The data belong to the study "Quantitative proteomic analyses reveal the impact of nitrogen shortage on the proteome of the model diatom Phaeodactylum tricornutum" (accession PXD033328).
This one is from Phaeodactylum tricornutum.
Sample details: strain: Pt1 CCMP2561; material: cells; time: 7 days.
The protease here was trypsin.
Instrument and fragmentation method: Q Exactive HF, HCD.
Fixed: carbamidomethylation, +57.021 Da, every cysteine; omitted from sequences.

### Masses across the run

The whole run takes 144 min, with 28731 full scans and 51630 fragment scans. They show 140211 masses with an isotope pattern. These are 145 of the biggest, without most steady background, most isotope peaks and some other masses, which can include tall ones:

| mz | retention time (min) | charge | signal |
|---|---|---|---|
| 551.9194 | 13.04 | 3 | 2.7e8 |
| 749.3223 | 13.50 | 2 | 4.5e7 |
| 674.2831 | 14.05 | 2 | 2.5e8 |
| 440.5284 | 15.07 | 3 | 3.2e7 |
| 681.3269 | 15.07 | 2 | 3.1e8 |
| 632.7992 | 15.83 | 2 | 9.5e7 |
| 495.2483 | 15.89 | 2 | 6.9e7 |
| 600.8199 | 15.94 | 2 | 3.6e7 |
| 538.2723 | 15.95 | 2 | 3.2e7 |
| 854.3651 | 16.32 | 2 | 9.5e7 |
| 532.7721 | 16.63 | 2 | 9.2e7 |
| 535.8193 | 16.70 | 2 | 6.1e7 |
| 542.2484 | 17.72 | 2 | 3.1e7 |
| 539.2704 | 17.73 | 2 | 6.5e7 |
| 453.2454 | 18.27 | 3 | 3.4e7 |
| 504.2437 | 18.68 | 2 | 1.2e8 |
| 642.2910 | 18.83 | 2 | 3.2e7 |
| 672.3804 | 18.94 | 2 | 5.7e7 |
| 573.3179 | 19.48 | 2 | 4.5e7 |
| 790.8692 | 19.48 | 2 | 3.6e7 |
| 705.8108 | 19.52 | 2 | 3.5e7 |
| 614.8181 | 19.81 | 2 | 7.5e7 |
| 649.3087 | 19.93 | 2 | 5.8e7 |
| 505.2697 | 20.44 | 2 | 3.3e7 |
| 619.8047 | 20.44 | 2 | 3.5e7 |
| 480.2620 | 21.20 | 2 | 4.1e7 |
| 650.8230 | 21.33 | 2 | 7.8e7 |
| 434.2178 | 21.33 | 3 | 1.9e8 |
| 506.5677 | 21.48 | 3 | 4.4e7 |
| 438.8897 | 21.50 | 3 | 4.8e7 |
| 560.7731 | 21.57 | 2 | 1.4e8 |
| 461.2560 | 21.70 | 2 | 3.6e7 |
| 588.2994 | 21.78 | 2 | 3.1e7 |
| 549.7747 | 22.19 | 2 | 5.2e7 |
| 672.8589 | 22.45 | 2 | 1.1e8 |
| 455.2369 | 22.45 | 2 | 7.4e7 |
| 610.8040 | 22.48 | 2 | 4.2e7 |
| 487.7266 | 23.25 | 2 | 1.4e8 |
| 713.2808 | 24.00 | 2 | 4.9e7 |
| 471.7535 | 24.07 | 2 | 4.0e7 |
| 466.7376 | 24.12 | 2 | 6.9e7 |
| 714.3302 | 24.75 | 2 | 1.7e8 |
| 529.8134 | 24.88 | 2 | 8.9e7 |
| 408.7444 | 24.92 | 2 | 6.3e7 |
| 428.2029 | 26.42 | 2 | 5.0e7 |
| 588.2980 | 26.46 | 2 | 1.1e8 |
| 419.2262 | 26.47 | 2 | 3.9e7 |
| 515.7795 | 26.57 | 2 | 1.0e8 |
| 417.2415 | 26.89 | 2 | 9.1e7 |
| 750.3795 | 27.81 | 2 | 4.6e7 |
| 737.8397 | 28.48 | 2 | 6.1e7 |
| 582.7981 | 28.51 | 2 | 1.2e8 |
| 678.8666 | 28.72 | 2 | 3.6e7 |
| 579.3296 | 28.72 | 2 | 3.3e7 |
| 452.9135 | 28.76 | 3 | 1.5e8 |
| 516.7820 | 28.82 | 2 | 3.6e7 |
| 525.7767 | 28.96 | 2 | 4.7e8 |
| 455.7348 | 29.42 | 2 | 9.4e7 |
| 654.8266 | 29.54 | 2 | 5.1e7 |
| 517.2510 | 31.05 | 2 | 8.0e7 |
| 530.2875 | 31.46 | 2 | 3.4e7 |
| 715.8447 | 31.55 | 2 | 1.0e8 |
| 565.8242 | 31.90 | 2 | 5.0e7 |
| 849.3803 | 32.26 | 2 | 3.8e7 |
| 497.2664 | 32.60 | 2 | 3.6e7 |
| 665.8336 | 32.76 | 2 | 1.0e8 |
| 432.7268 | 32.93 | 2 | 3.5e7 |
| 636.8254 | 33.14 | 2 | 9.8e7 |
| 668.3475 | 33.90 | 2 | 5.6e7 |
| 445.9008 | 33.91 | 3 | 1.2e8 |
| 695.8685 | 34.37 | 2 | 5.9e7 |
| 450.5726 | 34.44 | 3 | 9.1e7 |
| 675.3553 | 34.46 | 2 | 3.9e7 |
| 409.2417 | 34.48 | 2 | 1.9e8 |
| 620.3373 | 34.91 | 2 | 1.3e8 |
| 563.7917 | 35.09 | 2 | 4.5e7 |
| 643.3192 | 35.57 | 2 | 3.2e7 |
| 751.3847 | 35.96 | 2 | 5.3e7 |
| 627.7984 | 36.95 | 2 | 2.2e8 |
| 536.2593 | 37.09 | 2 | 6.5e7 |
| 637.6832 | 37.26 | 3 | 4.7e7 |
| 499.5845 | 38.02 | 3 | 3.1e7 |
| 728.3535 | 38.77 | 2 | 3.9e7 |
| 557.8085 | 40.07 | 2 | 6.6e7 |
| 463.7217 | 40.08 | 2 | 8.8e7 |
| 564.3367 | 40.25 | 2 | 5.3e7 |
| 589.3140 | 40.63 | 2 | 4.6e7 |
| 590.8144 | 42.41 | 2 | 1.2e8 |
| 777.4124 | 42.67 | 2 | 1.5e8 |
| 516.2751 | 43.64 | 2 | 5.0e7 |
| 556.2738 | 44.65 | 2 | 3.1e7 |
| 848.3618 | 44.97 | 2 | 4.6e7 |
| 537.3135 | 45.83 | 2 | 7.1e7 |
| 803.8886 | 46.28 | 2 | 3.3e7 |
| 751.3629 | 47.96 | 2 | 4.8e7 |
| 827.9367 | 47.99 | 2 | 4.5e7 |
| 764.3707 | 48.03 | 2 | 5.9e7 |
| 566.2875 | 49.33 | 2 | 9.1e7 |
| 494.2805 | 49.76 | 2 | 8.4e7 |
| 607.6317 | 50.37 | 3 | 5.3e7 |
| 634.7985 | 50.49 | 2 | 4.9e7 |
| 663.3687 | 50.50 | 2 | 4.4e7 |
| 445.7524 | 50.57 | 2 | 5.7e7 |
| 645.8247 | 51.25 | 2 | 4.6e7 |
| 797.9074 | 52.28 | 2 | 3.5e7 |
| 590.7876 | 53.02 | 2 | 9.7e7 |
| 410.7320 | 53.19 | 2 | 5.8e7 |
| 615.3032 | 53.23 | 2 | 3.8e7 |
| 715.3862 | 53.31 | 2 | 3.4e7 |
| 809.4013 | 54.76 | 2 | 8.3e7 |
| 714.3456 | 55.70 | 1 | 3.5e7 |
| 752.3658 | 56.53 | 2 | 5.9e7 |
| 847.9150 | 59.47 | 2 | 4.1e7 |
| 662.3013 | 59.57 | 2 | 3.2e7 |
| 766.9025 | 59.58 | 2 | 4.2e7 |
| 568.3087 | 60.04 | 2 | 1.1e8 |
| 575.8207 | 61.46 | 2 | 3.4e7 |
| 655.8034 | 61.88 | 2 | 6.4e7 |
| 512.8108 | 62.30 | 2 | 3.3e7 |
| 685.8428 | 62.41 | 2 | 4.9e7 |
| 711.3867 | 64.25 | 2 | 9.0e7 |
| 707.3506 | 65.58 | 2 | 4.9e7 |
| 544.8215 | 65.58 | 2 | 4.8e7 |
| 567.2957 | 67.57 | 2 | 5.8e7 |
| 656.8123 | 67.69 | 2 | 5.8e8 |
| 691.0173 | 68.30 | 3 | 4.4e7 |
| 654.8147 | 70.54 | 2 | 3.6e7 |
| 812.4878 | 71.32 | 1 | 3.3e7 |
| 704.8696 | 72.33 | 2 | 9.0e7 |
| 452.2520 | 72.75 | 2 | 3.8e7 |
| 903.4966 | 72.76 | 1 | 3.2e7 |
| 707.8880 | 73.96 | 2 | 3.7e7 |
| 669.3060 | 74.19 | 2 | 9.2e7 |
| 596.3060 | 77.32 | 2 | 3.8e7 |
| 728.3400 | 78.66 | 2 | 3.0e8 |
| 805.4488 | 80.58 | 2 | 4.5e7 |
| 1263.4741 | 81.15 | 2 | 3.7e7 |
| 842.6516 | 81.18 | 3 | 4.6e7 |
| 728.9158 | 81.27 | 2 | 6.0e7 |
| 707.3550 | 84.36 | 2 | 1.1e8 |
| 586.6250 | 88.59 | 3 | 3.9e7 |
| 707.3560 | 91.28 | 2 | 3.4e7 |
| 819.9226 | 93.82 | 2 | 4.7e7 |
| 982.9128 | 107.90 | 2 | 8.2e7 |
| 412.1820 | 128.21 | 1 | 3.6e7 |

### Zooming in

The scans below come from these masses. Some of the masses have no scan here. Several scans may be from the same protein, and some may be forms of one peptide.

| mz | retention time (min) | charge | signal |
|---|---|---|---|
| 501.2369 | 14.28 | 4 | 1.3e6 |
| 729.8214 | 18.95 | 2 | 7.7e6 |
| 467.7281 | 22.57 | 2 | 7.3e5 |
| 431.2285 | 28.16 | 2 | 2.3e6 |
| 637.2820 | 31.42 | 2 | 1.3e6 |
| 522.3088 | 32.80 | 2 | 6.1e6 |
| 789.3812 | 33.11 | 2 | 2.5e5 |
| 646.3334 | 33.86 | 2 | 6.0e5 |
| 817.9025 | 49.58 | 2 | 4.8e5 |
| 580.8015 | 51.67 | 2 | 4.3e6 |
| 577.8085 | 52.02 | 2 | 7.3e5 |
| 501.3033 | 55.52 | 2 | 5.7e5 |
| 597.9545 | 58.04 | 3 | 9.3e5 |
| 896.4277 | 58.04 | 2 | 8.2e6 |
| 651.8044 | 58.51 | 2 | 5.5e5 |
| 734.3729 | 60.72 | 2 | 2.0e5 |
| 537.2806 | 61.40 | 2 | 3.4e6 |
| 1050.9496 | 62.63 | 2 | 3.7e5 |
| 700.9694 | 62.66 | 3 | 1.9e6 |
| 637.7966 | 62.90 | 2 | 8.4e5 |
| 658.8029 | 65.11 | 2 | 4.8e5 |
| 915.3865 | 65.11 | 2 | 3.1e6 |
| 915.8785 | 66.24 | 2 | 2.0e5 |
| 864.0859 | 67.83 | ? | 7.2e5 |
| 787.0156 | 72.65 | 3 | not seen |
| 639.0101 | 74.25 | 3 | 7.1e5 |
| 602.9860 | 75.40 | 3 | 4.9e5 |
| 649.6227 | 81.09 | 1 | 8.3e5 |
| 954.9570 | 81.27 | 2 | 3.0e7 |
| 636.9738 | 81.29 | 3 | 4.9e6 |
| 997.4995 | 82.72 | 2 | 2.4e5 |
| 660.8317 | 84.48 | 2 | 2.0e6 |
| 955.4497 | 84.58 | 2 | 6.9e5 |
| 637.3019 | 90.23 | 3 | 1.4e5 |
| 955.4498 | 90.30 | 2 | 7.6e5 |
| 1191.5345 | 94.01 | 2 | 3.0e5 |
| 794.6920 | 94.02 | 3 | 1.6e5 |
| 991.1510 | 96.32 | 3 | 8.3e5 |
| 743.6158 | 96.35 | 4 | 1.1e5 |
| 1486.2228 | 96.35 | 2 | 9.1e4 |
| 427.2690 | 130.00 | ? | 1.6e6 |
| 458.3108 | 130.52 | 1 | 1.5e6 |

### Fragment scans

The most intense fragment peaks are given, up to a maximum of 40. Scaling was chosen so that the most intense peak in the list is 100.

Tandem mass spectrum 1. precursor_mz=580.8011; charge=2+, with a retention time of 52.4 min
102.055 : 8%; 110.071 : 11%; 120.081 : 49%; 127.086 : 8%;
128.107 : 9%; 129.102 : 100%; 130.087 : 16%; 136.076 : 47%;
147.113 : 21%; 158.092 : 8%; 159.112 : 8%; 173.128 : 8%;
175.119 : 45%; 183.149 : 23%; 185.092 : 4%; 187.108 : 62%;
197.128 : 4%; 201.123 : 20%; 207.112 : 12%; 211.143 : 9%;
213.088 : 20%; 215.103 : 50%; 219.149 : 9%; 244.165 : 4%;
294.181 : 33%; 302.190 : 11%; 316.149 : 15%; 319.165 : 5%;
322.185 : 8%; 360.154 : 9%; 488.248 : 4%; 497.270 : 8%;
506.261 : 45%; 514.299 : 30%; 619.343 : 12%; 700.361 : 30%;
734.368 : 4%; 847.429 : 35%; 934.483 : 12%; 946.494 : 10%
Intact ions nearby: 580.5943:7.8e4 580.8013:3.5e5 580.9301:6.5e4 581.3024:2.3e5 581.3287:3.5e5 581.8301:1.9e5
Ranking:
1. DVVFGEPIER [0.99]
Source protein: 50S ribosomal protein L19, chloroplastic (PTTT1_LOCUS4701, A0A8J9SNI4)
Annotated peaks:
187.11 a2
215.10 b2
120.08 immonium F
175.12 y1
847.43 y7
700.36 y6
514.30 y4
946.49 y8
497.27 y4-17
102.06 immonium E
158.09 y1-17
Probably co-isolated: KVTVDLPDFK/2 at m/z 581.33, with y1 147.11, y2 294.18, y4 506.26, y5 619.34, y6 734.37, y8 934.48

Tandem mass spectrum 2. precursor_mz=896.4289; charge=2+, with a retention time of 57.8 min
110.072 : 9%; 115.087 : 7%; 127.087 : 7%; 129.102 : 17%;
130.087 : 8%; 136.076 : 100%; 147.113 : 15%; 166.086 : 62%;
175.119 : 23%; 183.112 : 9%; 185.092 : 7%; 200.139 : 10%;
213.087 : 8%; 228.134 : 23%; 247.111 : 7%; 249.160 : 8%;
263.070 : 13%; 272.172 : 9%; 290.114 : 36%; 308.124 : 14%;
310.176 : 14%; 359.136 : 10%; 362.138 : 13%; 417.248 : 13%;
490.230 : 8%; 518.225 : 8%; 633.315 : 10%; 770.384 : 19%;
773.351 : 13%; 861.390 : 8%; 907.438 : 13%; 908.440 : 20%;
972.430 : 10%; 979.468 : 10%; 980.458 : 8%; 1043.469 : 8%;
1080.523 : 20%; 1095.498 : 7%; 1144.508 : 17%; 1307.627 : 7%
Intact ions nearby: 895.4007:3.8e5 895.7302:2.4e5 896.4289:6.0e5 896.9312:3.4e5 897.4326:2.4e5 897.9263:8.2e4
Ranking:
1. GSYLNITAGTM[Oxidation]EEVYK [0.90]
Source protein: Ribulose bisphosphate carboxylase large chain (rbcL, Q9TK52)
Annotated peaks:
136.08 immonium Y
290.11 b3-18
1080.52 y10-64
908.44 y8-64
1144.51 y10
129.10 y1-18
147.11 y1
308.12 b3
310.18 y2
979.47 y9-64
972.43 y8
518.23 b5-17
130.09 y1-17
1043.47 y9

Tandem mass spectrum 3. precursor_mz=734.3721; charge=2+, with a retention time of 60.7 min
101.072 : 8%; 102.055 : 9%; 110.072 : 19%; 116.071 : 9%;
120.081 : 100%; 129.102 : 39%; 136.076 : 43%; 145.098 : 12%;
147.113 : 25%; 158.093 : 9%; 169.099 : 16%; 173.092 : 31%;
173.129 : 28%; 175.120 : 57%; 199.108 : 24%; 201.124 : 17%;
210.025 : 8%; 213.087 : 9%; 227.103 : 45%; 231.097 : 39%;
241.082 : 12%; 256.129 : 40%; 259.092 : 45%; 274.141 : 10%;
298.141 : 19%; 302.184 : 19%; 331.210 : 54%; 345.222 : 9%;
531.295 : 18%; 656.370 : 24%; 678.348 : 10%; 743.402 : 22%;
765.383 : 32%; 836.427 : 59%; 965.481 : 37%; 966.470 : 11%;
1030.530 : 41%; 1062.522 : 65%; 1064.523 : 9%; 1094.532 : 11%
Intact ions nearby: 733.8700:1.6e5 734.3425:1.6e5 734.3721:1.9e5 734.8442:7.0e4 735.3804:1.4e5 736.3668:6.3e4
Ranking:
1. TATVGFM[Oxidation]SPLDGVR with an M+1 precursor [0.99]
Source protein: peptide-methionine (S)-S-oxide reductase (PTTT1_LOCUS25920, A0A8J9TDY2)
Annotated peaks:
120.08 immonium F
175.12 y1
331.21 y3
1030.53 y10-64
256.13 b3-18
173.09 b2
656.37 y6
743.40 y7
145.10 a2
1094.53 y10
274.14 b3
158.09 y1-17

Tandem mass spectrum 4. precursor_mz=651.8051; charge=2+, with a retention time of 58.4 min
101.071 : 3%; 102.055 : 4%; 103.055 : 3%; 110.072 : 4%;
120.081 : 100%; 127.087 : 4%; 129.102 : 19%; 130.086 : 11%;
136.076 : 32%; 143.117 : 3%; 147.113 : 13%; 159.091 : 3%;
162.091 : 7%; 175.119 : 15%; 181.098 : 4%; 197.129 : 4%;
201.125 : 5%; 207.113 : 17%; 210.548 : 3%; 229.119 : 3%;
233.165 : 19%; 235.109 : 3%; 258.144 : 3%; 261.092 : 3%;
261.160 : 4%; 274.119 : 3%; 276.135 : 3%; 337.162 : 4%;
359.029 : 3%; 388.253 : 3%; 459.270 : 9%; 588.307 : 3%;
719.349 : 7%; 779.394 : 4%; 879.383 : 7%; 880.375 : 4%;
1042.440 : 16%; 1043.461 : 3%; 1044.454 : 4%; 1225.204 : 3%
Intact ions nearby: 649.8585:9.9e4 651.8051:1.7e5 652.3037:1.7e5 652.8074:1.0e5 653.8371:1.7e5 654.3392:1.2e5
Ranking:
1. FLYCMEGINR [0.99]
Source protein: Ribulose bisphosphate carboxylase large chain (rbcL, Q9TK52)
Annotated peaks:
120.08 immonium F
136.08 immonium Y
233.17 a2
1042.44 y8
175.12 y1
459.27 y4
719.35 y6
879.38 y7
102.06 immonium E
261.16 b2
588.31 y5
261.09 int. ME

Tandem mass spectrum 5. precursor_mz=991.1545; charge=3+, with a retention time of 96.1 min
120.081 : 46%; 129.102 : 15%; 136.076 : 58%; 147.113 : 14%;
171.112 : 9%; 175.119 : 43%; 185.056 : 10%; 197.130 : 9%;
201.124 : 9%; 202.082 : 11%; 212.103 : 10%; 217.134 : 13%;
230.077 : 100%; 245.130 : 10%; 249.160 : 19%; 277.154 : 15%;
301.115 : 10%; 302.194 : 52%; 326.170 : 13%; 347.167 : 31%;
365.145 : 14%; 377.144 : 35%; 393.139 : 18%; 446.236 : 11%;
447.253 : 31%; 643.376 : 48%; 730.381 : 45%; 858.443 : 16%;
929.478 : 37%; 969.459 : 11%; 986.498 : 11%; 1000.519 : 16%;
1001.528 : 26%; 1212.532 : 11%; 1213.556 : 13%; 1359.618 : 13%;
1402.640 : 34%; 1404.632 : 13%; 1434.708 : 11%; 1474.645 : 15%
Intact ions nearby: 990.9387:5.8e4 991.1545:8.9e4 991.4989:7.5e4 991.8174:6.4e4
Ranking:
1. DLPFIGGQEGGGTVAAVSDEAAAQGINVGDR [0.90]
Source protein: Enoyl reductase (ER) domain-containing protein (PHATRDRAFT_18893, B7FTU0)
Annotated peaks:
120.08 immonium F
730.38 y7
175.12 y1
929.48 y9
1402.64 y14
347.17 y3
858.44 y8
1000.52 y10
326.17 b3
446.24 y4
1212.53 b13-17
301.12 int. EGGG
201.12 a2

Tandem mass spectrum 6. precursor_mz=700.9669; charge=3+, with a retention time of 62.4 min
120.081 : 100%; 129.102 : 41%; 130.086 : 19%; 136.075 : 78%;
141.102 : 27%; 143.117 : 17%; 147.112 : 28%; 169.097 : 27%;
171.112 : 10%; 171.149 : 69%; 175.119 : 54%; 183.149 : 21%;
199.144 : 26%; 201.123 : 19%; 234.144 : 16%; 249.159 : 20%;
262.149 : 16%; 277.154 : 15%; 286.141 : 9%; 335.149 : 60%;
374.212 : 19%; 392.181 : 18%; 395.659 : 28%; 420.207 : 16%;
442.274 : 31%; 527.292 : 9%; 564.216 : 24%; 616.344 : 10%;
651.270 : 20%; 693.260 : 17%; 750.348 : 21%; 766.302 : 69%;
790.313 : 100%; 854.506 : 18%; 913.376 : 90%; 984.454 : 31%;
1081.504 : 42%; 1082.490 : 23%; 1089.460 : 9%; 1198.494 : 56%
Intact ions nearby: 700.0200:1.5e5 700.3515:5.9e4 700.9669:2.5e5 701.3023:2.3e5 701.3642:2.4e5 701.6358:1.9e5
Ranking:
1. DRTYDDFVADLPENDCR [0.99]
Source protein: ADF-H domain-containing protein (PTTT1_LOCUS20710, A0A8J9S638)
Annotated peaks:
790.31 y6
120.08 immonium F
913.38 b7
136.08 immonium Y
766.30 b6
335.15 y2
1198.49 b10
175.12 y1
395.66 y6^2
564.22 y4
651.27 b5
693.26 y5
143.12 int. VA-28
171.11 int. VA
286.14 int. VAD
1089.46 y9

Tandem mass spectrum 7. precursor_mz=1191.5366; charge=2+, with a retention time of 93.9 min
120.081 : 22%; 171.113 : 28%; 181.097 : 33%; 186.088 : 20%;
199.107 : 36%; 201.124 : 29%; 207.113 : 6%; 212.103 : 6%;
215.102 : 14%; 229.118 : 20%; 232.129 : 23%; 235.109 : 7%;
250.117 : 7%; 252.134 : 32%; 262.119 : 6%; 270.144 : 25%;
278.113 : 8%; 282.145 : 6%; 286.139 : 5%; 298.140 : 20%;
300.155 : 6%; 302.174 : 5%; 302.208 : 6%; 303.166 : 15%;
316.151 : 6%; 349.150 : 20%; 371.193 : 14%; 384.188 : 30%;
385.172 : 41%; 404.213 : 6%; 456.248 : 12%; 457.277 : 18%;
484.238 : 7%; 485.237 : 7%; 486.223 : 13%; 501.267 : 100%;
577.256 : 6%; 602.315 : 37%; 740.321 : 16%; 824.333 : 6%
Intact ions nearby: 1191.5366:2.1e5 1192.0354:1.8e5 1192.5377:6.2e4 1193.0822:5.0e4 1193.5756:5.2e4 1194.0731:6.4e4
Ranking:
1. DISFNYTSTDTSDFSVTPTANV [0.90]
Source protein: Ribulose bisphosphate carboxylase large chain (rbcL, Q9TK52)
Annotated peaks:
501.27 y5
602.32 y6
199.11 int. TP
181.10 int. TP-18
252.13 int. PTA-18
384.19 int. PTAN
201.12 a2
171.11 int. TP-28
270.14 int. PTA
232.13 y2
120.08 immonium F
349.15 int. SFN
298.14 b3-18
186.09 int. AN
229.12 b2
740.32 b6
303.17 y3
371.19 int. TPTA
215.10 y2-17
278.11 int. NY
484.24 y5-17
235.11 int. SF
250.12 int. NY-28
300.16 int. TPT
207.11 int. SF-28
577.26 b5
262.12 int. FN
316.15 b3
282.15 int. TPT-18
404.21 y4
286.14 y3-17

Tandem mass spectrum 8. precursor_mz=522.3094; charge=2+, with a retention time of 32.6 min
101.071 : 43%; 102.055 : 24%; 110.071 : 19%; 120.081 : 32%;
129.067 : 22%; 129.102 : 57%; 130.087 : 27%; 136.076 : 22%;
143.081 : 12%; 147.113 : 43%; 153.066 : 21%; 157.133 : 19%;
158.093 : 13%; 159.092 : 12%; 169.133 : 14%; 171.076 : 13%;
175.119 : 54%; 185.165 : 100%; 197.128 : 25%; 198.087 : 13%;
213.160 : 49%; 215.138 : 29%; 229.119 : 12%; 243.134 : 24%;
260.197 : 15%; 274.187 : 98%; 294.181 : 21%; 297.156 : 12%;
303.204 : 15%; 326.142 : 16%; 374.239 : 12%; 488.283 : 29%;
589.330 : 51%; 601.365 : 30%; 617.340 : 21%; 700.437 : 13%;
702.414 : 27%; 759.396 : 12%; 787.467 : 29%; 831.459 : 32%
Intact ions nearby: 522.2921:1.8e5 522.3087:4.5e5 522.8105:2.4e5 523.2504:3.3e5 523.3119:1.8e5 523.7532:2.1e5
Ranking:
1. VLEITGGAGVK [0.99]
Source protein: Enoyl reductase (ER) domain-containing protein (PHATRDRAFT_18893, B7FTU0)
Annotated peaks:
185.17 a2
129.10 y1-18
589.33 y7
213.16 b2
147.11 y1
831.46 y9
488.28 y6
702.41 y8
130.09 y1-17
102.06 immonium E
303.20 y3
374.24 y4

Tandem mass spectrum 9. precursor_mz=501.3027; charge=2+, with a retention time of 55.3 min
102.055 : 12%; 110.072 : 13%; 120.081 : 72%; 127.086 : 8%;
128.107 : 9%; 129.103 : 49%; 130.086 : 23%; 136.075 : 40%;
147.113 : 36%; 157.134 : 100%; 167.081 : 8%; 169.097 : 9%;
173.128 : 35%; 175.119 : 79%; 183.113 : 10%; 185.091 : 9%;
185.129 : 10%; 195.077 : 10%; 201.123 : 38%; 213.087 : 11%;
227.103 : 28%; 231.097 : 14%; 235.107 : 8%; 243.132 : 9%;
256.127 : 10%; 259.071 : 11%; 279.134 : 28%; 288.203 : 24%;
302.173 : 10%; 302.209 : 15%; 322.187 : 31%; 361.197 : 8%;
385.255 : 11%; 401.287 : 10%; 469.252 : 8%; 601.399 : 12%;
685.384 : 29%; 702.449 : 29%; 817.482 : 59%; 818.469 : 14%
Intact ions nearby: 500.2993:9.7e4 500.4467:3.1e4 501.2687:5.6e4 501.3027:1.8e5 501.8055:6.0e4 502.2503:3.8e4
Ranking:
1. ALDTTVLLR [0.99]
Source protein: 50S ribosomal protein L19, chloroplastic (PTTT1_LOCUS4701, A0A8J9SNI4)
Annotated peaks:
157.13 a2
175.12 y1
817.48 y7
702.45 y6
288.20 y2
601.40 y5
401.29 y3
185.13 b2
302.17 int. TTV

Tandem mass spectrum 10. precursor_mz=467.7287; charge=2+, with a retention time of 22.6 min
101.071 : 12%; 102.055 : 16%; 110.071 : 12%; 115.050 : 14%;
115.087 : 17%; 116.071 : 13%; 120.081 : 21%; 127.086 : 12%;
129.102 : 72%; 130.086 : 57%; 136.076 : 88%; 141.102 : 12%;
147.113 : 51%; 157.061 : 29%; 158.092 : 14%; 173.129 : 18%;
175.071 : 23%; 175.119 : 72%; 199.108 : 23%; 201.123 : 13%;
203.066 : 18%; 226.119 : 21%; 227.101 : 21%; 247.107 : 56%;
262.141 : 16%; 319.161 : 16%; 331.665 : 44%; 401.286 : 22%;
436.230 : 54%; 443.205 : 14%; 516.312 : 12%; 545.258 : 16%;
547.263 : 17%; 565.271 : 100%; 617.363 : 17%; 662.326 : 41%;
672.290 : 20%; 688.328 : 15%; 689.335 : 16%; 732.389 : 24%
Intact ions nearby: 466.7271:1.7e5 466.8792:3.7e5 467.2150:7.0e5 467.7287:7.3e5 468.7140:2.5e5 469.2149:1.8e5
Ranking:
1. SDDTDLIR [0.95]
Source protein: 50S ribosomal protein L19, chloroplastic (PTTT1_LOCUS4701, A0A8J9SNI4)
Annotated peaks:
175.12 y1
732.39 y6
175.07 a2
401.29 y3
203.07 b2
617.36 y5
158.09 y1-17
516.31 y4

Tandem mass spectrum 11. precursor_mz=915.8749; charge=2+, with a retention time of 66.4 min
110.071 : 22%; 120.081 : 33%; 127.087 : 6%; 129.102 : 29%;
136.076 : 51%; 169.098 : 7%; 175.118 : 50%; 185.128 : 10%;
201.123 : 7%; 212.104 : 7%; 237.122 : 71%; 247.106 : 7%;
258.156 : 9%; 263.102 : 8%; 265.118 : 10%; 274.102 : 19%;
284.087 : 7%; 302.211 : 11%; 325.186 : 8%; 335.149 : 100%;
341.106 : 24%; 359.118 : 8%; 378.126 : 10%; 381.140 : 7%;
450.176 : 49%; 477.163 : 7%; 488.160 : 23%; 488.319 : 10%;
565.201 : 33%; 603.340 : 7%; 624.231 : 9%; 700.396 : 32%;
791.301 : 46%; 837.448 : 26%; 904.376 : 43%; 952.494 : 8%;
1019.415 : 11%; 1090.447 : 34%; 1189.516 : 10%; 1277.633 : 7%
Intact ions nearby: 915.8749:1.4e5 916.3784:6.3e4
Ranking:
1. TYDDFVADLPEN[Deamidated]DCR [0.99]
Source protein: ADF-H domain-containing protein (PTTT1_LOCUS20710, A0A8J9S638)
Annotated peaks:
335.15 y2
237.12 a2
136.08 immonium Y
175.12 y1
450.18 y3
791.30 y6
904.38 y7
1090.45 y9
120.08 immonium F
565.20 y4
1019.42 y8
265.12 b2
1189.52 y10
378.13 int. DDF
624.23 b5-18
263.10 int. DF
247.11 b2-18
477.16 b4-18

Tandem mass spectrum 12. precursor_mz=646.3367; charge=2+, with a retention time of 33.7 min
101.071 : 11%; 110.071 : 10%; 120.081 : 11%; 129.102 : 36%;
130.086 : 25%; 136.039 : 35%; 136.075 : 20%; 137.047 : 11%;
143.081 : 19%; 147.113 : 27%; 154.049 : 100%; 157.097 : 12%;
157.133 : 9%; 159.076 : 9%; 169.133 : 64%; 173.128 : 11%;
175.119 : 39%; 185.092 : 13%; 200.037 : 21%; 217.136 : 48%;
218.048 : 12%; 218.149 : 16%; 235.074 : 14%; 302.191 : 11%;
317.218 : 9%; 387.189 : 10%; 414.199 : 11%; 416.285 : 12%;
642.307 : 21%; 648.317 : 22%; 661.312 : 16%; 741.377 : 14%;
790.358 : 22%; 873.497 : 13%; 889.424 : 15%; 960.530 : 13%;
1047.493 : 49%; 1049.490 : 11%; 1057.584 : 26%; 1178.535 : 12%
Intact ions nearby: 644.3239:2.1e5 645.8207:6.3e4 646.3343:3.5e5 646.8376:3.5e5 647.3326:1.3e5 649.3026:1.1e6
Ranking:
1. SM[Oxidation]PSSAALDVVAK [0.90]
Source protein: phosphoglucomutase (alpha-D-glucose-1,6-bisphosphate-dependent) (PGM_1, B7FSE5)
Annotated peaks:
129.10 y1-18
147.11 y1
1057.58 y11
130.09 y1-17
218.15 y2
235.07 b2
960.53 y10
873.50 y9
416.29 y4
317.22 y3
Probably co-isolated: IMGTVEEEVER/2 at m/z 646.31, with y1 175.12, y5 661.31, y6 790.36, y7 889.42, y9 1047.49, y10 1178.54

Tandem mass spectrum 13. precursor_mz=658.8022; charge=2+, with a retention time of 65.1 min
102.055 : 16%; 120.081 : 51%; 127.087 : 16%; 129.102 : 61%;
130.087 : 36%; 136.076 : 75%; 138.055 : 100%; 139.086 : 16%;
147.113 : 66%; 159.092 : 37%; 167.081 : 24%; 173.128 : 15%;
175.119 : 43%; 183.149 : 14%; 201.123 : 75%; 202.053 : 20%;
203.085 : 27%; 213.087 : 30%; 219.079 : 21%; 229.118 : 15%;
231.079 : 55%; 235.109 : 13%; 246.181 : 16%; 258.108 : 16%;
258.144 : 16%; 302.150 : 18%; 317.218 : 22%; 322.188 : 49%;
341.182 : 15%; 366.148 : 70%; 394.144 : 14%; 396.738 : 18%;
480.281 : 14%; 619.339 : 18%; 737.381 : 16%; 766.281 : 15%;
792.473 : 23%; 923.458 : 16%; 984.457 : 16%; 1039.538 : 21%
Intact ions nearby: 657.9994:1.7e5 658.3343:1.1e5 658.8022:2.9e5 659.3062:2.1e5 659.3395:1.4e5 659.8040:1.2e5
Ranking:
1. [Acetyl]-MGYWDAAYAVK [0.85]
Source protein: Ribulose bisphosphate carboxylase large chain (rbcL, Q9TK52)
Annotated peaks:
136.08 immonium Y
366.15 a3
147.11 y1
129.10 y1-18
231.08 b2
159.09 immonium W
130.09 y1-17
203.09 a2
317.22 y3
246.18 y2
923.46 y8
258.11 int. DAA
737.38 y7
766.28 b6
480.28 y4
394.14 b3

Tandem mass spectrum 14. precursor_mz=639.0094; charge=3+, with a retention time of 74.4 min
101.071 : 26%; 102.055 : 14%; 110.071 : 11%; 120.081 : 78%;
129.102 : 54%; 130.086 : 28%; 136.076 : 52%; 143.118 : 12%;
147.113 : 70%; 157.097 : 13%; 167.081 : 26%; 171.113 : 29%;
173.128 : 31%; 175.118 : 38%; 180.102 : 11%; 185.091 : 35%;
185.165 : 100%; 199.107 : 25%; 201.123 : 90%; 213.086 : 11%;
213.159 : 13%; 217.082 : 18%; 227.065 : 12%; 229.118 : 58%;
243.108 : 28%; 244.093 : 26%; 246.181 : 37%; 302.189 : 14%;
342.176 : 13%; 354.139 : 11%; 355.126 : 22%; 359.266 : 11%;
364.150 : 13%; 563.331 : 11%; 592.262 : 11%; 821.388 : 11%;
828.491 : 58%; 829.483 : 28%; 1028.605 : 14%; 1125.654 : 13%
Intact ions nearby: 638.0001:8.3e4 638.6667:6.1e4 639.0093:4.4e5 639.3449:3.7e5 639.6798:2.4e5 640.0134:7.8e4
Ranking:
1. VETDFPTPSLGANQVIVK [0.90]
Source protein: Enoyl reductase (ER) domain-containing protein (PHATRDRAFT_18893, B7FTU0)
Annotated peaks:
185.17 int. VI-28
201.12 a2
120.08 immonium F
147.11 y1
229.12 b2
828.49 y8
129.10 y1-18
246.18 y2
185.09 int. PS
171.11 int. LG
130.09 y1-17
243.11 int. NQ
167.08 int. PS-18
101.07 immonium Q
199.11 int. PT
217.08 int. TD
102.06 immonium E
1028.61 y10
157.10 int. PS-28
364.15 int. TDF
213.16 int. VI
1125.65 y11
342.18 int. NQV
143.12 int. LG-28
359.27 y3
563.33 y11^2
592.26 b5

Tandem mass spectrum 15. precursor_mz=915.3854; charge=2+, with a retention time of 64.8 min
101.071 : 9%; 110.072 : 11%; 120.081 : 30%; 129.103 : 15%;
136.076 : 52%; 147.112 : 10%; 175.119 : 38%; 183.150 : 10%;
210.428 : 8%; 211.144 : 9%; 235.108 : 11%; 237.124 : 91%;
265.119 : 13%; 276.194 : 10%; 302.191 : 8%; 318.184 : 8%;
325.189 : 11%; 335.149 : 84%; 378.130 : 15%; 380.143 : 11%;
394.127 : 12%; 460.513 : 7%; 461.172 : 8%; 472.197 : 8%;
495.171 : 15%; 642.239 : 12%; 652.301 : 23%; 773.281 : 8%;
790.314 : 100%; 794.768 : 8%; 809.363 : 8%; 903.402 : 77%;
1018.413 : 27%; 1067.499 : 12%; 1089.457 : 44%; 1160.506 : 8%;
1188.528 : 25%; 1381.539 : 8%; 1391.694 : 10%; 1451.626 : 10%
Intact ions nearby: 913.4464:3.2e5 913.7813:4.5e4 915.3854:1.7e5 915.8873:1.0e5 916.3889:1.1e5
Compared with scan 11, the neutral mass is about 0.98 Da lighter. Recurring here: that scan's b2, y1 and y2. Moved by the same mass: scan 11's y6 to 790.31, y7 to 903.40, y8 to 1018.41, y9 to 1089.46, y10 to 1188.53.
Ranking:
1. TYDDFVADLPENDCR [0.99]
Source protein: ADF-H domain-containing protein (PTTT1_LOCUS20710, A0A8J9S638)
Annotated peaks:
790.31 y6
237.12 a2
335.15 y2
903.40 y7
136.08 immonium Y
1089.46 y9
175.12 y1
120.08 immonium F
1018.41 y8
1188.53 y10
378.13 int. DDF
495.17 b4
265.12 b2
394.13 int. YDD
642.24 b5
380.14 b3
183.15 int. LP-28
211.14 int. LP
773.28 y6-17

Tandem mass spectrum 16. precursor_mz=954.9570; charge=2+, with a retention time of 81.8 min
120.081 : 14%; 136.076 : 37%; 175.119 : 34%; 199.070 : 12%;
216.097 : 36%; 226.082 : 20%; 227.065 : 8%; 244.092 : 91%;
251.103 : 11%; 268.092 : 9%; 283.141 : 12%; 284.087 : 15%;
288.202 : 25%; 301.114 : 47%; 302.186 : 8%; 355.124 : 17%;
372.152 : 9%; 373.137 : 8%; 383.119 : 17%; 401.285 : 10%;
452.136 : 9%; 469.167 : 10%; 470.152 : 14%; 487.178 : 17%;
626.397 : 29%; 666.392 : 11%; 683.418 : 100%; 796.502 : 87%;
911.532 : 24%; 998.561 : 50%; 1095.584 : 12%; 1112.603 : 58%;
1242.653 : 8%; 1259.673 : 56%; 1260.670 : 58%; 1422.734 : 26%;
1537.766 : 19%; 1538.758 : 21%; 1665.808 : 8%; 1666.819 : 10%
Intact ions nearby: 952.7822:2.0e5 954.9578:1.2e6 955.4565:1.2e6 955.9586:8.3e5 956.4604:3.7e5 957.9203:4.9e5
Ranking:
1. NEGADYFNSDIGPQILR [0.99]
Source protein: Ribulose bisphosphate carboxylase large chain (rbcL, Q9TK52)
Annotated peaks:
683.42 y6
244.09 b2
796.50 y7
1260.67 y11+i
1112.60 y10
1259.67 y11
998.56 y9
301.11 b3
136.08 immonium Y
216.10 a2
175.12 y1
626.40 y5
1422.73 y12
288.20 y2
911.53 y8
1538.76 y13+i
226.08 b2-18
1537.77 y13
355.12 b4-17
487.18 b5
284.09 b3-17
120.08 immonium F
470.15 b5-17
1095.58 y10-17
283.14 int. GPQ
666.39 y6-17
469.17 b5-18
401.29 y3
1666.82 y15+i
372.15 b4
227.07 b2-17
1242.65 y11-17
373.14 int. EGAD
1665.81 y15

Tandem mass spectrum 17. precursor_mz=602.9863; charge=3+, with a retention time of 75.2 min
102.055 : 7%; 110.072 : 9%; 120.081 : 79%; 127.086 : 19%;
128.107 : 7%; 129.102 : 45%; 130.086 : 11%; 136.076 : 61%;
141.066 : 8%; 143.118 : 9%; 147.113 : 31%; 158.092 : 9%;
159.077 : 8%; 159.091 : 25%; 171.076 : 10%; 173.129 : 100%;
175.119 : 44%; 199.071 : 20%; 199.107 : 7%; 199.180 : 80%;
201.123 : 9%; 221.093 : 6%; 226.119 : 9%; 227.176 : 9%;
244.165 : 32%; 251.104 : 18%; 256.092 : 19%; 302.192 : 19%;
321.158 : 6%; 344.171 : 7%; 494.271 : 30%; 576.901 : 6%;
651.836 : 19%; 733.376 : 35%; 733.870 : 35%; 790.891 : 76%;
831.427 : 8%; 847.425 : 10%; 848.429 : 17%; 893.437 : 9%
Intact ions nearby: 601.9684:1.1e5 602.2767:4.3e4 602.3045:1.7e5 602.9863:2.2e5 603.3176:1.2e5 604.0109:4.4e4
Ranking:
1. LLDYTVDREELVWR [0.99]
Source protein: Enoyl reductase (ER) domain-containing protein (PHATRDRAFT_18893, B7FTU0)
Annotated peaks:
173.13 int. TV-28
199.18 a2
790.89 y12^2
136.08 immonium Y
175.12 y1
733.38 y11^2
494.27 y7^2
159.09 immonium W
651.84 y10^2
847.43 y13^2
201.12 int. TV
158.09 y1-17
227.18 b2
831.43 y6
102.06 immonium E
344.17 y2-17

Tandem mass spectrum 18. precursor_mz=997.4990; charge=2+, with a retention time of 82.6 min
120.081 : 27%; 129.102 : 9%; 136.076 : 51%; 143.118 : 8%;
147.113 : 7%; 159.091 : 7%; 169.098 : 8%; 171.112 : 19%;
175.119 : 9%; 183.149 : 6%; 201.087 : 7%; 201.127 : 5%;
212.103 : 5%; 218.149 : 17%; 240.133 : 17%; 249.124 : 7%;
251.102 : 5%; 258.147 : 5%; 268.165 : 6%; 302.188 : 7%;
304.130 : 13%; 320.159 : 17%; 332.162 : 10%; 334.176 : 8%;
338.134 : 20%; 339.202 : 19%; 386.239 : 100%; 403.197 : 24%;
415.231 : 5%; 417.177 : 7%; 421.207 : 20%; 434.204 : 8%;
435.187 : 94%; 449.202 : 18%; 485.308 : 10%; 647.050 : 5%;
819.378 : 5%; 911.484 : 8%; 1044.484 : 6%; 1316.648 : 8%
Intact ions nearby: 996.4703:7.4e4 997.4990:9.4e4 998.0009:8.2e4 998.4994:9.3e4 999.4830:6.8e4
Ranking:
1. VAYSVFGSYAEYTAVPAAK [0.90]
Source protein: Enoyl reductase (ER) domain-containing protein (PHATRDRAFT_18893, B7FTU0)
Annotated peaks:
386.24 y4
136.08 immonium Y
120.08 immonium F
403.20 b4-18
421.21 b4
171.11 b2
339.20 int. AVPA
240.13 int. PAA
218.15 y2
485.31 y5
129.10 y1-18
334.18 b3
143.12 a2
169.10 int. PA
147.11 y1
201.09 int. AE
268.17 int. AVP
251.10 int. YS

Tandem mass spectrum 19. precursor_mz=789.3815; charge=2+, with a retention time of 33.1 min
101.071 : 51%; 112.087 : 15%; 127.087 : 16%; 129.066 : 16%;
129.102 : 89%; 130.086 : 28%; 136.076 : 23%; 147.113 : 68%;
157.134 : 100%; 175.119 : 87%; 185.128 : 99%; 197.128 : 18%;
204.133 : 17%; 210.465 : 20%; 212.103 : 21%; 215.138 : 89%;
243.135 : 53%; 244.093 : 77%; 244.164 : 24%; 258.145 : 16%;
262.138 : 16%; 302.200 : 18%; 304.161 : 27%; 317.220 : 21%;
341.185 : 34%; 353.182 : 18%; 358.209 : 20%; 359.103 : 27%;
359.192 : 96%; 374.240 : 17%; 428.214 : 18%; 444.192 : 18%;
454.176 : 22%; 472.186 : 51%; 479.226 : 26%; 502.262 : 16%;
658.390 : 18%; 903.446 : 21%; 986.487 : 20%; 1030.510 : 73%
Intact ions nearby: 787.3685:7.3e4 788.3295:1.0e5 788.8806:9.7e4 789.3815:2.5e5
Ranking: no confident match

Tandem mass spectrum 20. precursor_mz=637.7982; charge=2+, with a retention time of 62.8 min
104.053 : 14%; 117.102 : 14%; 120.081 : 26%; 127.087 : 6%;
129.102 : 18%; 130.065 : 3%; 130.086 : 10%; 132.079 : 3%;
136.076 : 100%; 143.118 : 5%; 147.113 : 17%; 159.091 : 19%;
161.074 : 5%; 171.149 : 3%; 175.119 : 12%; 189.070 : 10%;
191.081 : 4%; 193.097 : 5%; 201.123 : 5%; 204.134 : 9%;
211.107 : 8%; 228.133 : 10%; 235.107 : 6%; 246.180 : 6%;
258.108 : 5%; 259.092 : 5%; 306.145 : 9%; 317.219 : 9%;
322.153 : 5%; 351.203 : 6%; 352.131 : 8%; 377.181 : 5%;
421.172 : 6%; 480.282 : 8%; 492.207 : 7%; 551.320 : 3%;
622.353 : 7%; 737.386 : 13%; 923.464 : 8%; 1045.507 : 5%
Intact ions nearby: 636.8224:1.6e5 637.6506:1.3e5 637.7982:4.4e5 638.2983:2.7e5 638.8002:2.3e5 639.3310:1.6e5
Relative to scan 13, this peptide measures about 42.01 Da lighter. The peaks in common include that scan's y1, y2, y3, y4, y7 and y8. Shifted by that mass: scan 13's b2 to 189.07, b3 to 352.13.
Ranking:
1. MGYWDAAYAVK [0.99]
Source protein: Ribulose bisphosphate carboxylase large chain (rbcL, Q9TK52)
Annotated peaks:
136.08 immonium Y
159.09 immonium W
129.10 y1-18
147.11 y1
104.05 immonium M
737.39 y7
189.07 b2
130.09 y1-17
317.22 y3
306.15 int. AAY
480.28 y4
923.46 y8
352.13 b3
622.35 y6
421.17 int. DAAY
235.11 int. AY
246.18 y2
258.11 int. DAA
377.18 int. AAYA
161.07 a2
551.32 y5

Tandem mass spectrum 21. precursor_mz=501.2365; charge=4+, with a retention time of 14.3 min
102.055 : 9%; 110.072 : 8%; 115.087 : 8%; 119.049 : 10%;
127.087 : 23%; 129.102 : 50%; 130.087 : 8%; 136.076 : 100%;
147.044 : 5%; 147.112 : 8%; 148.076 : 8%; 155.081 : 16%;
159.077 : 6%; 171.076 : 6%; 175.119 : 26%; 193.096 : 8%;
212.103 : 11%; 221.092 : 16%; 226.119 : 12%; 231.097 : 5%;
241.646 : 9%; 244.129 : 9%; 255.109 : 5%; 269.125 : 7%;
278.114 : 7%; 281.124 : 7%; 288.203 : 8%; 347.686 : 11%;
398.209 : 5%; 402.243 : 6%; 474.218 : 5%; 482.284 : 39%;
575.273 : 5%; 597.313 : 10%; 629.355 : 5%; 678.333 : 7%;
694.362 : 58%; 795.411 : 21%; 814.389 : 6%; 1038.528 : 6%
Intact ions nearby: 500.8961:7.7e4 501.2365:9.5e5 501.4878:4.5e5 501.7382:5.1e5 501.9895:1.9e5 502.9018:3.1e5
Ranking: unassigned

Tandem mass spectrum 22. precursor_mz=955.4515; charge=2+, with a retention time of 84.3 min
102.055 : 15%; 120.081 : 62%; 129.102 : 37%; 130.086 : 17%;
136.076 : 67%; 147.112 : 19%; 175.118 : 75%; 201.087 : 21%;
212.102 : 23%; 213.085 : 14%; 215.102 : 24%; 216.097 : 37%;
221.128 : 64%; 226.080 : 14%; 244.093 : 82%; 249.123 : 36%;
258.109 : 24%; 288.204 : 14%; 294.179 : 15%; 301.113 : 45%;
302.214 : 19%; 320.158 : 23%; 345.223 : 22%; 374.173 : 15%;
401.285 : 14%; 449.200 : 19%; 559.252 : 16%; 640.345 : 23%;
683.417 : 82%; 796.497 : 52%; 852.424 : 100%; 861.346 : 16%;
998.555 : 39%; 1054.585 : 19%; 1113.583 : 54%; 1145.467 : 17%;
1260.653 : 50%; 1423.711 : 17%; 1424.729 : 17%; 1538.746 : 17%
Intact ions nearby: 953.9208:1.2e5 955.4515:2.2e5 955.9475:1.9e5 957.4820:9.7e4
Against scan 16, the neutral mass is about 0.99 Da heavier. The peaks in common include scan 16's b2, b3, y1, y2, y3, y6, y7 and y9. Moved by the same mass: scan 16's y10 to 1113.58, y11 to 1260.65, y12 to 1423.71, y13 to 1538.75.
Ranking:
1. NEGADYFN[Deamidated]SDIGPQILR [0.99]
Source protein: Ribulose bisphosphate carboxylase large chain (rbcL, Q9TK52)
Annotated peaks:
683.42 y6
244.09 b2
175.12 y1
136.08 immonium Y
120.08 immonium F
1113.58 y10
796.50 y7
1260.65 y11
301.11 b3
998.56 y9
216.10 a2
258.11 int. EGA
1423.71 y12
1538.75 y13
102.06 immonium E
226.08 b2-18
288.20 y2
401.29 y3

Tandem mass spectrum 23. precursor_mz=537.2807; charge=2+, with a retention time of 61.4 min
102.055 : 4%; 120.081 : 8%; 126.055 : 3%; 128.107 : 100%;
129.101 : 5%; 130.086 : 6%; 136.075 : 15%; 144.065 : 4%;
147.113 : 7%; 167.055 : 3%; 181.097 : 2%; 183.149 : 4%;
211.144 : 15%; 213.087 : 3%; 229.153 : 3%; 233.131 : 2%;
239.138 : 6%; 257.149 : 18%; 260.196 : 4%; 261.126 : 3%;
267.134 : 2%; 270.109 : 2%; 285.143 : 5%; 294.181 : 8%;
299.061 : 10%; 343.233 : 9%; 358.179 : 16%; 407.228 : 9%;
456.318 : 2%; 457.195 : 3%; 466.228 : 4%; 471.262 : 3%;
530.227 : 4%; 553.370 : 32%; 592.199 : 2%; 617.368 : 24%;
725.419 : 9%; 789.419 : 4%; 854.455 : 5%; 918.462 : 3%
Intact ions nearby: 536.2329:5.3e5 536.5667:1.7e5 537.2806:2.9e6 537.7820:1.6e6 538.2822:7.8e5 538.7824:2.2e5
Ranking:
1. [Acetyl]-LEGDPLM[Oxidation]IK [0.90]
Source protein: Ribulose bisphosphate carboxylase large chain (rbcL, Q9TK52)
Annotated peaks:
128.11 a1
553.37 y5-64
617.37 y5
257.15 a2
358.18 int. PLM[Oxidation]
211.14 int. PL
725.42 y7-64
343.23 y3-64
407.23 y3
147.11 y1
130.09 y1-17
285.14 b2
129.10 y1-18
854.46 y8-64
260.20 y2
183.15 int. PL-28
789.42 y7
102.06 immonium E
213.09 int. DP
457.20 b4
471.26 int. PLM[Oxidation]I
261.13 int. LM[Oxidation]
918.46 y8
456.32 y4-64
270.11 int. GDP
233.13 int. LM[Oxidation]-28
267.13 b2-18

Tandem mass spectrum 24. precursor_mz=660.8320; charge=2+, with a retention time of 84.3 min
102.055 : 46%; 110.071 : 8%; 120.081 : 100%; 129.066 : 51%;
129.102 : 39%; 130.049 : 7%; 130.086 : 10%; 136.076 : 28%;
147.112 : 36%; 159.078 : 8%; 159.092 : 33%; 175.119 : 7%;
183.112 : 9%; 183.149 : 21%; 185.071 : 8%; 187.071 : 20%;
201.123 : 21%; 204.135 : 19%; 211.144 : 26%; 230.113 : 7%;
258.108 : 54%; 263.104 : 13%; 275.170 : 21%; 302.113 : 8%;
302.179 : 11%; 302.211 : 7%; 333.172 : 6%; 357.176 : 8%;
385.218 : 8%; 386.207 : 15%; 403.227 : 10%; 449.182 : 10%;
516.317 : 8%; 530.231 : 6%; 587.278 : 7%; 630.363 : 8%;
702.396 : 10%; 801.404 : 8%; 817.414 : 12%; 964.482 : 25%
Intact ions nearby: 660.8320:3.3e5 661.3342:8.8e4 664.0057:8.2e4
Ranking:
1. AGEVFDWLQAGK [0.99]
Source protein: Enoyl reductase (ER) domain-containing protein (PHATRDRAFT_18893, B7FTU0)
Annotated peaks:
120.08 immonium F
258.11 b3
129.07 b2
102.06 immonium E
129.10 y1-18
147.11 y1
159.09 immonium W
964.48 y8
275.17 y3
187.07 int. GE
204.14 y2
386.21 y4-17
263.10 int. FD
817.41 y7
449.18 int. FDW
702.40 y6
403.23 y4
130.09 y1-17
302.11 int. DW
385.22 y4-18
357.18 b4
516.32 y5
230.11 a3

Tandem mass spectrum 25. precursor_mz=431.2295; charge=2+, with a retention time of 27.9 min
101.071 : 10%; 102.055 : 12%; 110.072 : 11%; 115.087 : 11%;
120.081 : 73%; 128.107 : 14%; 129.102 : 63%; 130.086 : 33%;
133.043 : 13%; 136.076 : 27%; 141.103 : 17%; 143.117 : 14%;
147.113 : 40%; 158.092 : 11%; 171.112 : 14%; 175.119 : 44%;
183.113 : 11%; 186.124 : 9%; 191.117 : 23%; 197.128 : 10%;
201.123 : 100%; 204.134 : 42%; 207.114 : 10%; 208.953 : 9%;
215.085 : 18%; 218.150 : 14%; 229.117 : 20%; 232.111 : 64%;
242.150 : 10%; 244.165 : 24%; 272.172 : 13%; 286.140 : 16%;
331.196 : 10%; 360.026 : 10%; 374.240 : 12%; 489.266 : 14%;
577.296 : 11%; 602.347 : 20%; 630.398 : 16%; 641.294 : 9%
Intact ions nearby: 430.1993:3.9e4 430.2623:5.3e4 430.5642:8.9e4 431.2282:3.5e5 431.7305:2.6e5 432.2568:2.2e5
Ranking:
1. CVIDGIGK [0.99]
Source protein: Enoyl reductase (ER) domain-containing protein (PHATRDRAFT_18893, B7FTU0)
Annotated peaks:
232.11 a2
129.10 y1-18
204.13 y2
147.11 y1
130.09 y1-17
602.35 y6
286.14 int. IDG
489.27 y5
133.04 a1
374.24 y4
186.12 y2-18

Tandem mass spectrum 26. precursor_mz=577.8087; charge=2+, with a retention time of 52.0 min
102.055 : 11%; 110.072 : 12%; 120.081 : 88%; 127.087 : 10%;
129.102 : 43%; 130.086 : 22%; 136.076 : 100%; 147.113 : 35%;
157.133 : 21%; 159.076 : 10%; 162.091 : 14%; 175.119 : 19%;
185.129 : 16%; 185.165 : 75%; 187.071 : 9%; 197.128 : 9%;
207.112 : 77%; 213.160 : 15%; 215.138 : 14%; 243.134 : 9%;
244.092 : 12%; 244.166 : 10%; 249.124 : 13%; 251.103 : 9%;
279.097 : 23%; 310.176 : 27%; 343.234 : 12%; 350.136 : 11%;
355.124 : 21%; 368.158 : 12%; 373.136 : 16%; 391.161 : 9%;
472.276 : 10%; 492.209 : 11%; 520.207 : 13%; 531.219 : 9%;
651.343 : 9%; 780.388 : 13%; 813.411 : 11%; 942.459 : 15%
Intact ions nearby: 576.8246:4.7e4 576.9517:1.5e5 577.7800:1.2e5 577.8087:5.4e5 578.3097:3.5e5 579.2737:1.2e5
Ranking:
1. VLEENFIYK [0.99]
Source protein: 50S ribosomal protein L19, chloroplastic (PTTT1_LOCUS4701, A0A8J9SNI4)
Annotated peaks:
136.08 immonium Y
120.08 immonium F
185.17 a2
129.10 y1-18
147.11 y1
310.18 y2
130.09 y1-17
355.12 int. EEN-18
373.14 int. EEN
942.46 y7
213.16 b2
215.14 int. LE-28
520.21 int. EENF
244.09 int. EN
813.41 y6
102.06 immonium E
243.13 int. LE
391.16 int. ENF

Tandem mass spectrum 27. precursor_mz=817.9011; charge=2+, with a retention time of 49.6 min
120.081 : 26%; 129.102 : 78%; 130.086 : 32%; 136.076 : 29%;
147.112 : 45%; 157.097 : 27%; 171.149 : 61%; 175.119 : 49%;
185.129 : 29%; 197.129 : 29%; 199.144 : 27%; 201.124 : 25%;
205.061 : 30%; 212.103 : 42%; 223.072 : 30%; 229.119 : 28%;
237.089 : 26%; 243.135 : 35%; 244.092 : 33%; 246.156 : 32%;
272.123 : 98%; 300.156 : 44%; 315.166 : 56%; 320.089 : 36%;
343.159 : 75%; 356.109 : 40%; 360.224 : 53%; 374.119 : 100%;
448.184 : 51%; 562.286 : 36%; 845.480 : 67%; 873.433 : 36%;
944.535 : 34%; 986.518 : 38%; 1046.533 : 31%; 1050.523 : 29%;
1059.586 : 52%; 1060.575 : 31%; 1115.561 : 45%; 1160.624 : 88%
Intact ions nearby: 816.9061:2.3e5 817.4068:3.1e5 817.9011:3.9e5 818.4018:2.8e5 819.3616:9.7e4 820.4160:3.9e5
Ranking:
1. VGDAIEIEM[Oxidation]VSDGGVK [0.90]
Source protein: 50S ribosomal protein L19, chloroplastic (PTTT1_LOCUS4701, A0A8J9SNI4)
Annotated peaks:
272.12 b3
129.10 a2
343.16 b4
315.17 a4
360.22 y4
147.11 y1
1115.56 y11-64
300.16 int. DAI
986.52 y10-64
562.29 y6
873.43 y9-64
244.09 int. GDA
130.09 y1-17
1050.52 y10
157.10 b2

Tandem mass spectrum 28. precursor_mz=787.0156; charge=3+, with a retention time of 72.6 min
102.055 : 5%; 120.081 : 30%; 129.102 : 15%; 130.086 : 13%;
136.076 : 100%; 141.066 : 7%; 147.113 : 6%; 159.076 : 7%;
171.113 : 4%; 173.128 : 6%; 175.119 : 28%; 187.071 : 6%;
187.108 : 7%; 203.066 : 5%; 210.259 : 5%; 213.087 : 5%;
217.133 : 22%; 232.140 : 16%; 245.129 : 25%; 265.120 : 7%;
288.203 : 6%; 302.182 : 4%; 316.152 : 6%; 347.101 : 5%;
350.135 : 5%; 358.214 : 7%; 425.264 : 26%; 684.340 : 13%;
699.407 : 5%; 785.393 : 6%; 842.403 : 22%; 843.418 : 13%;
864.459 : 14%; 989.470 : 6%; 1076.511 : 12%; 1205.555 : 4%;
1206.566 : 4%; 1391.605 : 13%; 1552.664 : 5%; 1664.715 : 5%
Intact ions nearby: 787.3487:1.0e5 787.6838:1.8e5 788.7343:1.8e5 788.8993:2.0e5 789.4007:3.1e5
Ranking:
1. ADYTPFLCGEESFGTGSDHIR [0.99]
Source protein: phosphoglucomutase (alpha-D-glucose-1,6-bisphosphate-dependent) (PGM_1, B7FSE5)
Annotated peaks:
136.08 immonium Y
120.08 immonium F
175.12 y1
425.26 y3
245.13 int. PF
842.40 y8
217.13 int. PF-28
684.34 y6
1391.61 y13
1076.51 y10
358.21 int. PFL
265.12 int. YT
159.08 a2
989.47 y9
187.07 b2
288.20 y2
785.39 y7
350.14 b3
102.06 immonium E
203.07 int. SD
347.10 int. CGE
1664.72 y15
1205.56 y11
1206.57 y11+i

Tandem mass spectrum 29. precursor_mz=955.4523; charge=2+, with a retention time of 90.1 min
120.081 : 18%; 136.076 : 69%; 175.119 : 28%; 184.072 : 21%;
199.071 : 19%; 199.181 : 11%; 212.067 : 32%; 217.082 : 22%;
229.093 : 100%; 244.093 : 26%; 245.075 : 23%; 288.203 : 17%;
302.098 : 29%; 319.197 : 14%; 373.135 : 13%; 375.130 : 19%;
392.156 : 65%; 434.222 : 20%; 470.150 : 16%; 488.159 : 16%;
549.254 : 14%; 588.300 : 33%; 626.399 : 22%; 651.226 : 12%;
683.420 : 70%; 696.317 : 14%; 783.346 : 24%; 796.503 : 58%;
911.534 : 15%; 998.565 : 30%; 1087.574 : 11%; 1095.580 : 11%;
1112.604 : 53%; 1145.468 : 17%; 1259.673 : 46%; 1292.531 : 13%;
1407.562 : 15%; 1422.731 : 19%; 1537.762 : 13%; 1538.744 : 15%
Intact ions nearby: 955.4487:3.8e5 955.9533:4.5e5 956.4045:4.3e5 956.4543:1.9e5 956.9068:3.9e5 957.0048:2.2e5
The same precursor as scan 22, but 6 min later. A modification may sit on another residue here, which would move the fragments between the two sites. The peaks in common include scan 22's y1, y2, y6, y7 and y9.
Ranking:
1. N[Deamidated]EGADYFNSDIGPQILR [0.98]
Source protein: Ribulose bisphosphate carboxylase large chain (rbcL, Q9TK52)
Annotated peaks:
683.42 y6
136.08 immonium Y
796.50 y7
1112.60 y10
1259.67 y11
998.57 y9
302.10 b3
175.12 y1
244.09 int. GAD
245.08 b2
626.40 y5
217.08 a2
1422.73 y12
120.08 immonium F
288.20 y2
488.16 b5
470.15 b5-18
911.53 y8
373.14 b4
1537.76 y13
651.23 b6
1095.58 y10-17

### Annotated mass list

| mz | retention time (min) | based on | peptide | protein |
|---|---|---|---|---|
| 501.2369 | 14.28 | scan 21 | no label | - |
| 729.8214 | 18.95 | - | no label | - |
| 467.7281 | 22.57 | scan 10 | SDDTDLIR | 50S ribosomal protein L19, chloroplastic (A0A8J9SNI4) |
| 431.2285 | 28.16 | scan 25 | CVIDGIGK | Enoyl reductase (ER) domain-containing protein (B7FTU0) |
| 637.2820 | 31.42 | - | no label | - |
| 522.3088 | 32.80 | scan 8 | VLEITGGAGVK | Enoyl reductase (ER) domain-containing protein (B7FTU0) |
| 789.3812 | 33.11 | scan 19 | no label | - |
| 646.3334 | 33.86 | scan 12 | SM[Oxidation]PSSAALDVVAK | phosphoglucomutase (alpha-D-glucose-1,6-bisphosphate-dependent) (B7FSE5) |
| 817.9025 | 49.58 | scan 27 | VGDAIEIEM[Oxidation]VSDGGVK | 50S ribosomal protein L19, chloroplastic (A0A8J9SNI4) |
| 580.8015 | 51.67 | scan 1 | DVVFGEPIER | 50S ribosomal protein L19, chloroplastic (A0A8J9SNI4) |
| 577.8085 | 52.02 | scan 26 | VLEENFIYK | 50S ribosomal protein L19, chloroplastic (A0A8J9SNI4) |
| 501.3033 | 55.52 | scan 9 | ALDTTVLLR | 50S ribosomal protein L19, chloroplastic (A0A8J9SNI4) |
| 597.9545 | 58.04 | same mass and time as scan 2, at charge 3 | GSYLNITAGTM[Oxidation]EEVYK | rbcL |
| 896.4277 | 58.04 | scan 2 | GSYLNITAGTM[Oxidation]EEVYK | rbcL |
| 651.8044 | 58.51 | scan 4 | FLYCMEGINR | rbcL |
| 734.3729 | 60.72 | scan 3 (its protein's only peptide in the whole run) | TATVGFM[Oxidation]SPLDGVR with an M+1 precursor | peptide-methionine (S)-S-oxide reductase (A0A8J9TDY2) (rests on one peptide) |
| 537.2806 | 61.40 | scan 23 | [Acetyl]-LEGDPLM[Oxidation]IK | rbcL |
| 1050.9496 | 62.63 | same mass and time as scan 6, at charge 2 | DRTYDDFVADLPENDCR | ADF-H domain-containing protein (A0A8J9S638) |
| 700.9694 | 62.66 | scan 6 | DRTYDDFVADLPENDCR | ADF-H domain-containing protein (A0A8J9S638) |
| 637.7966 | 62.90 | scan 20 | MGYWDAAYAVK | rbcL |
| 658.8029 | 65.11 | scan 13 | [Acetyl]-MGYWDAAYAVK | rbcL |
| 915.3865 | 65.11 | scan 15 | TYDDFVADLPENDCR | ADF-H domain-containing protein (A0A8J9S638) |
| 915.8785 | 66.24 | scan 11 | TYDDFVADLPEN[Deamidated]DCR | ADF-H domain-containing protein (A0A8J9S638) |
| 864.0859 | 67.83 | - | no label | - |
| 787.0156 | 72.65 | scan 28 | ADYTPFLCGEESFGTGSDHIR | phosphoglucomutase (alpha-D-glucose-1,6-bisphosphate-dependent) (B7FSE5) |
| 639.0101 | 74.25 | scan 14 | VETDFPTPSLGANQVIVK | Enoyl reductase (ER) domain-containing protein (B7FTU0) |
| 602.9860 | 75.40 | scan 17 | LLDYTVDREELVWR | Enoyl reductase (ER) domain-containing protein (B7FTU0) |
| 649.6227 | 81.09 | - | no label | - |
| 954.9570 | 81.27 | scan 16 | NEGADYFNSDIGPQILR | rbcL |
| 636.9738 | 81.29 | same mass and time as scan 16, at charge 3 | NEGADYFNSDIGPQILR | rbcL |
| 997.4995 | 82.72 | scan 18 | VAYSVFGSYAEYTAVPAAK | Enoyl reductase (ER) domain-containing protein (B7FTU0) |
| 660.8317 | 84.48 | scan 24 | AGEVFDWLQAGK | Enoyl reductase (ER) domain-containing protein (B7FTU0) |
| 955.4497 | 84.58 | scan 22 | NEGADYFN[Deamidated]SDIGPQILR | rbcL |
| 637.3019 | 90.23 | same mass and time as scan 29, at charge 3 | N[Deamidated]EGADYFNSDIGPQILR | rbcL |
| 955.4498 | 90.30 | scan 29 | N[Deamidated]EGADYFNSDIGPQILR | rbcL |
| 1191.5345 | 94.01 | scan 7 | DISFNYTSTDTSDFSVTPTANV | rbcL |
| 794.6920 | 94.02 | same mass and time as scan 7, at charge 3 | DISFNYTSTDTSDFSVTPTANV | rbcL |
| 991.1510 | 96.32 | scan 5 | DLPFIGGQEGGGTVAAVSDEAAAQGINVGDR | Enoyl reductase (ER) domain-containing protein (B7FTU0) |
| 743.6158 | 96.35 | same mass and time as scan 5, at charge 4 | DLPFIGGQEGGGTVAAVSDEAAAQGINVGDR | Enoyl reductase (ER) domain-containing protein (B7FTU0) |
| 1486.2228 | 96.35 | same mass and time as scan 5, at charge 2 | DLPFIGGQEGGGTVAAVSDEAAAQGINVGDR | Enoyl reductase (ER) domain-containing protein (B7FTU0) |
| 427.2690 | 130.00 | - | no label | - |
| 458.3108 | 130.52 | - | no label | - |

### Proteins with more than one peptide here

- Scans 1, 9, 10, 26 and 27: 5 peptides of 50S ribosomal protein L19, chloroplastic (PTTT1_LOCUS4701, A0A8J9SNI4). These scans cover residues 2-25, 35-53 and 67-75 of its 92 residues.
- Scans 2, 4, 7, 13, 16, 20, 22, 23 and 29: 6 peptides of Ribulose bisphosphate carboxylase large chain (rbcL, Q9TK52). These scans cover residues 26-36, 222-231, 241-256, 338-346, 435-451 and 469-490 of its 490 residues.
- Scans 5, 8, 14, 17, 18, 24 and 25: 7 peptides of Enoyl reductase (ER) domain-containing protein (PHATRDRAFT_18893, B7FTU0). These scans cover residues 45-62, 83-132, 240-258 and 304-329 of its 363 residues.
- Scans 6, 11 and 15: 2 peptides of ADF-H domain-containing protein (PTTT1_LOCUS20710, A0A8J9S638). These scans cover residues 30-46 of its 123 residues.
- Scans 12 and 28: 2 peptides of phosphoglucomutase (alpha-D-glucose-1,6-bisphosphate-dependent) (PGM_1, B7FSE5). These scans cover residues 396-408 and 437-457 of its 641 residues.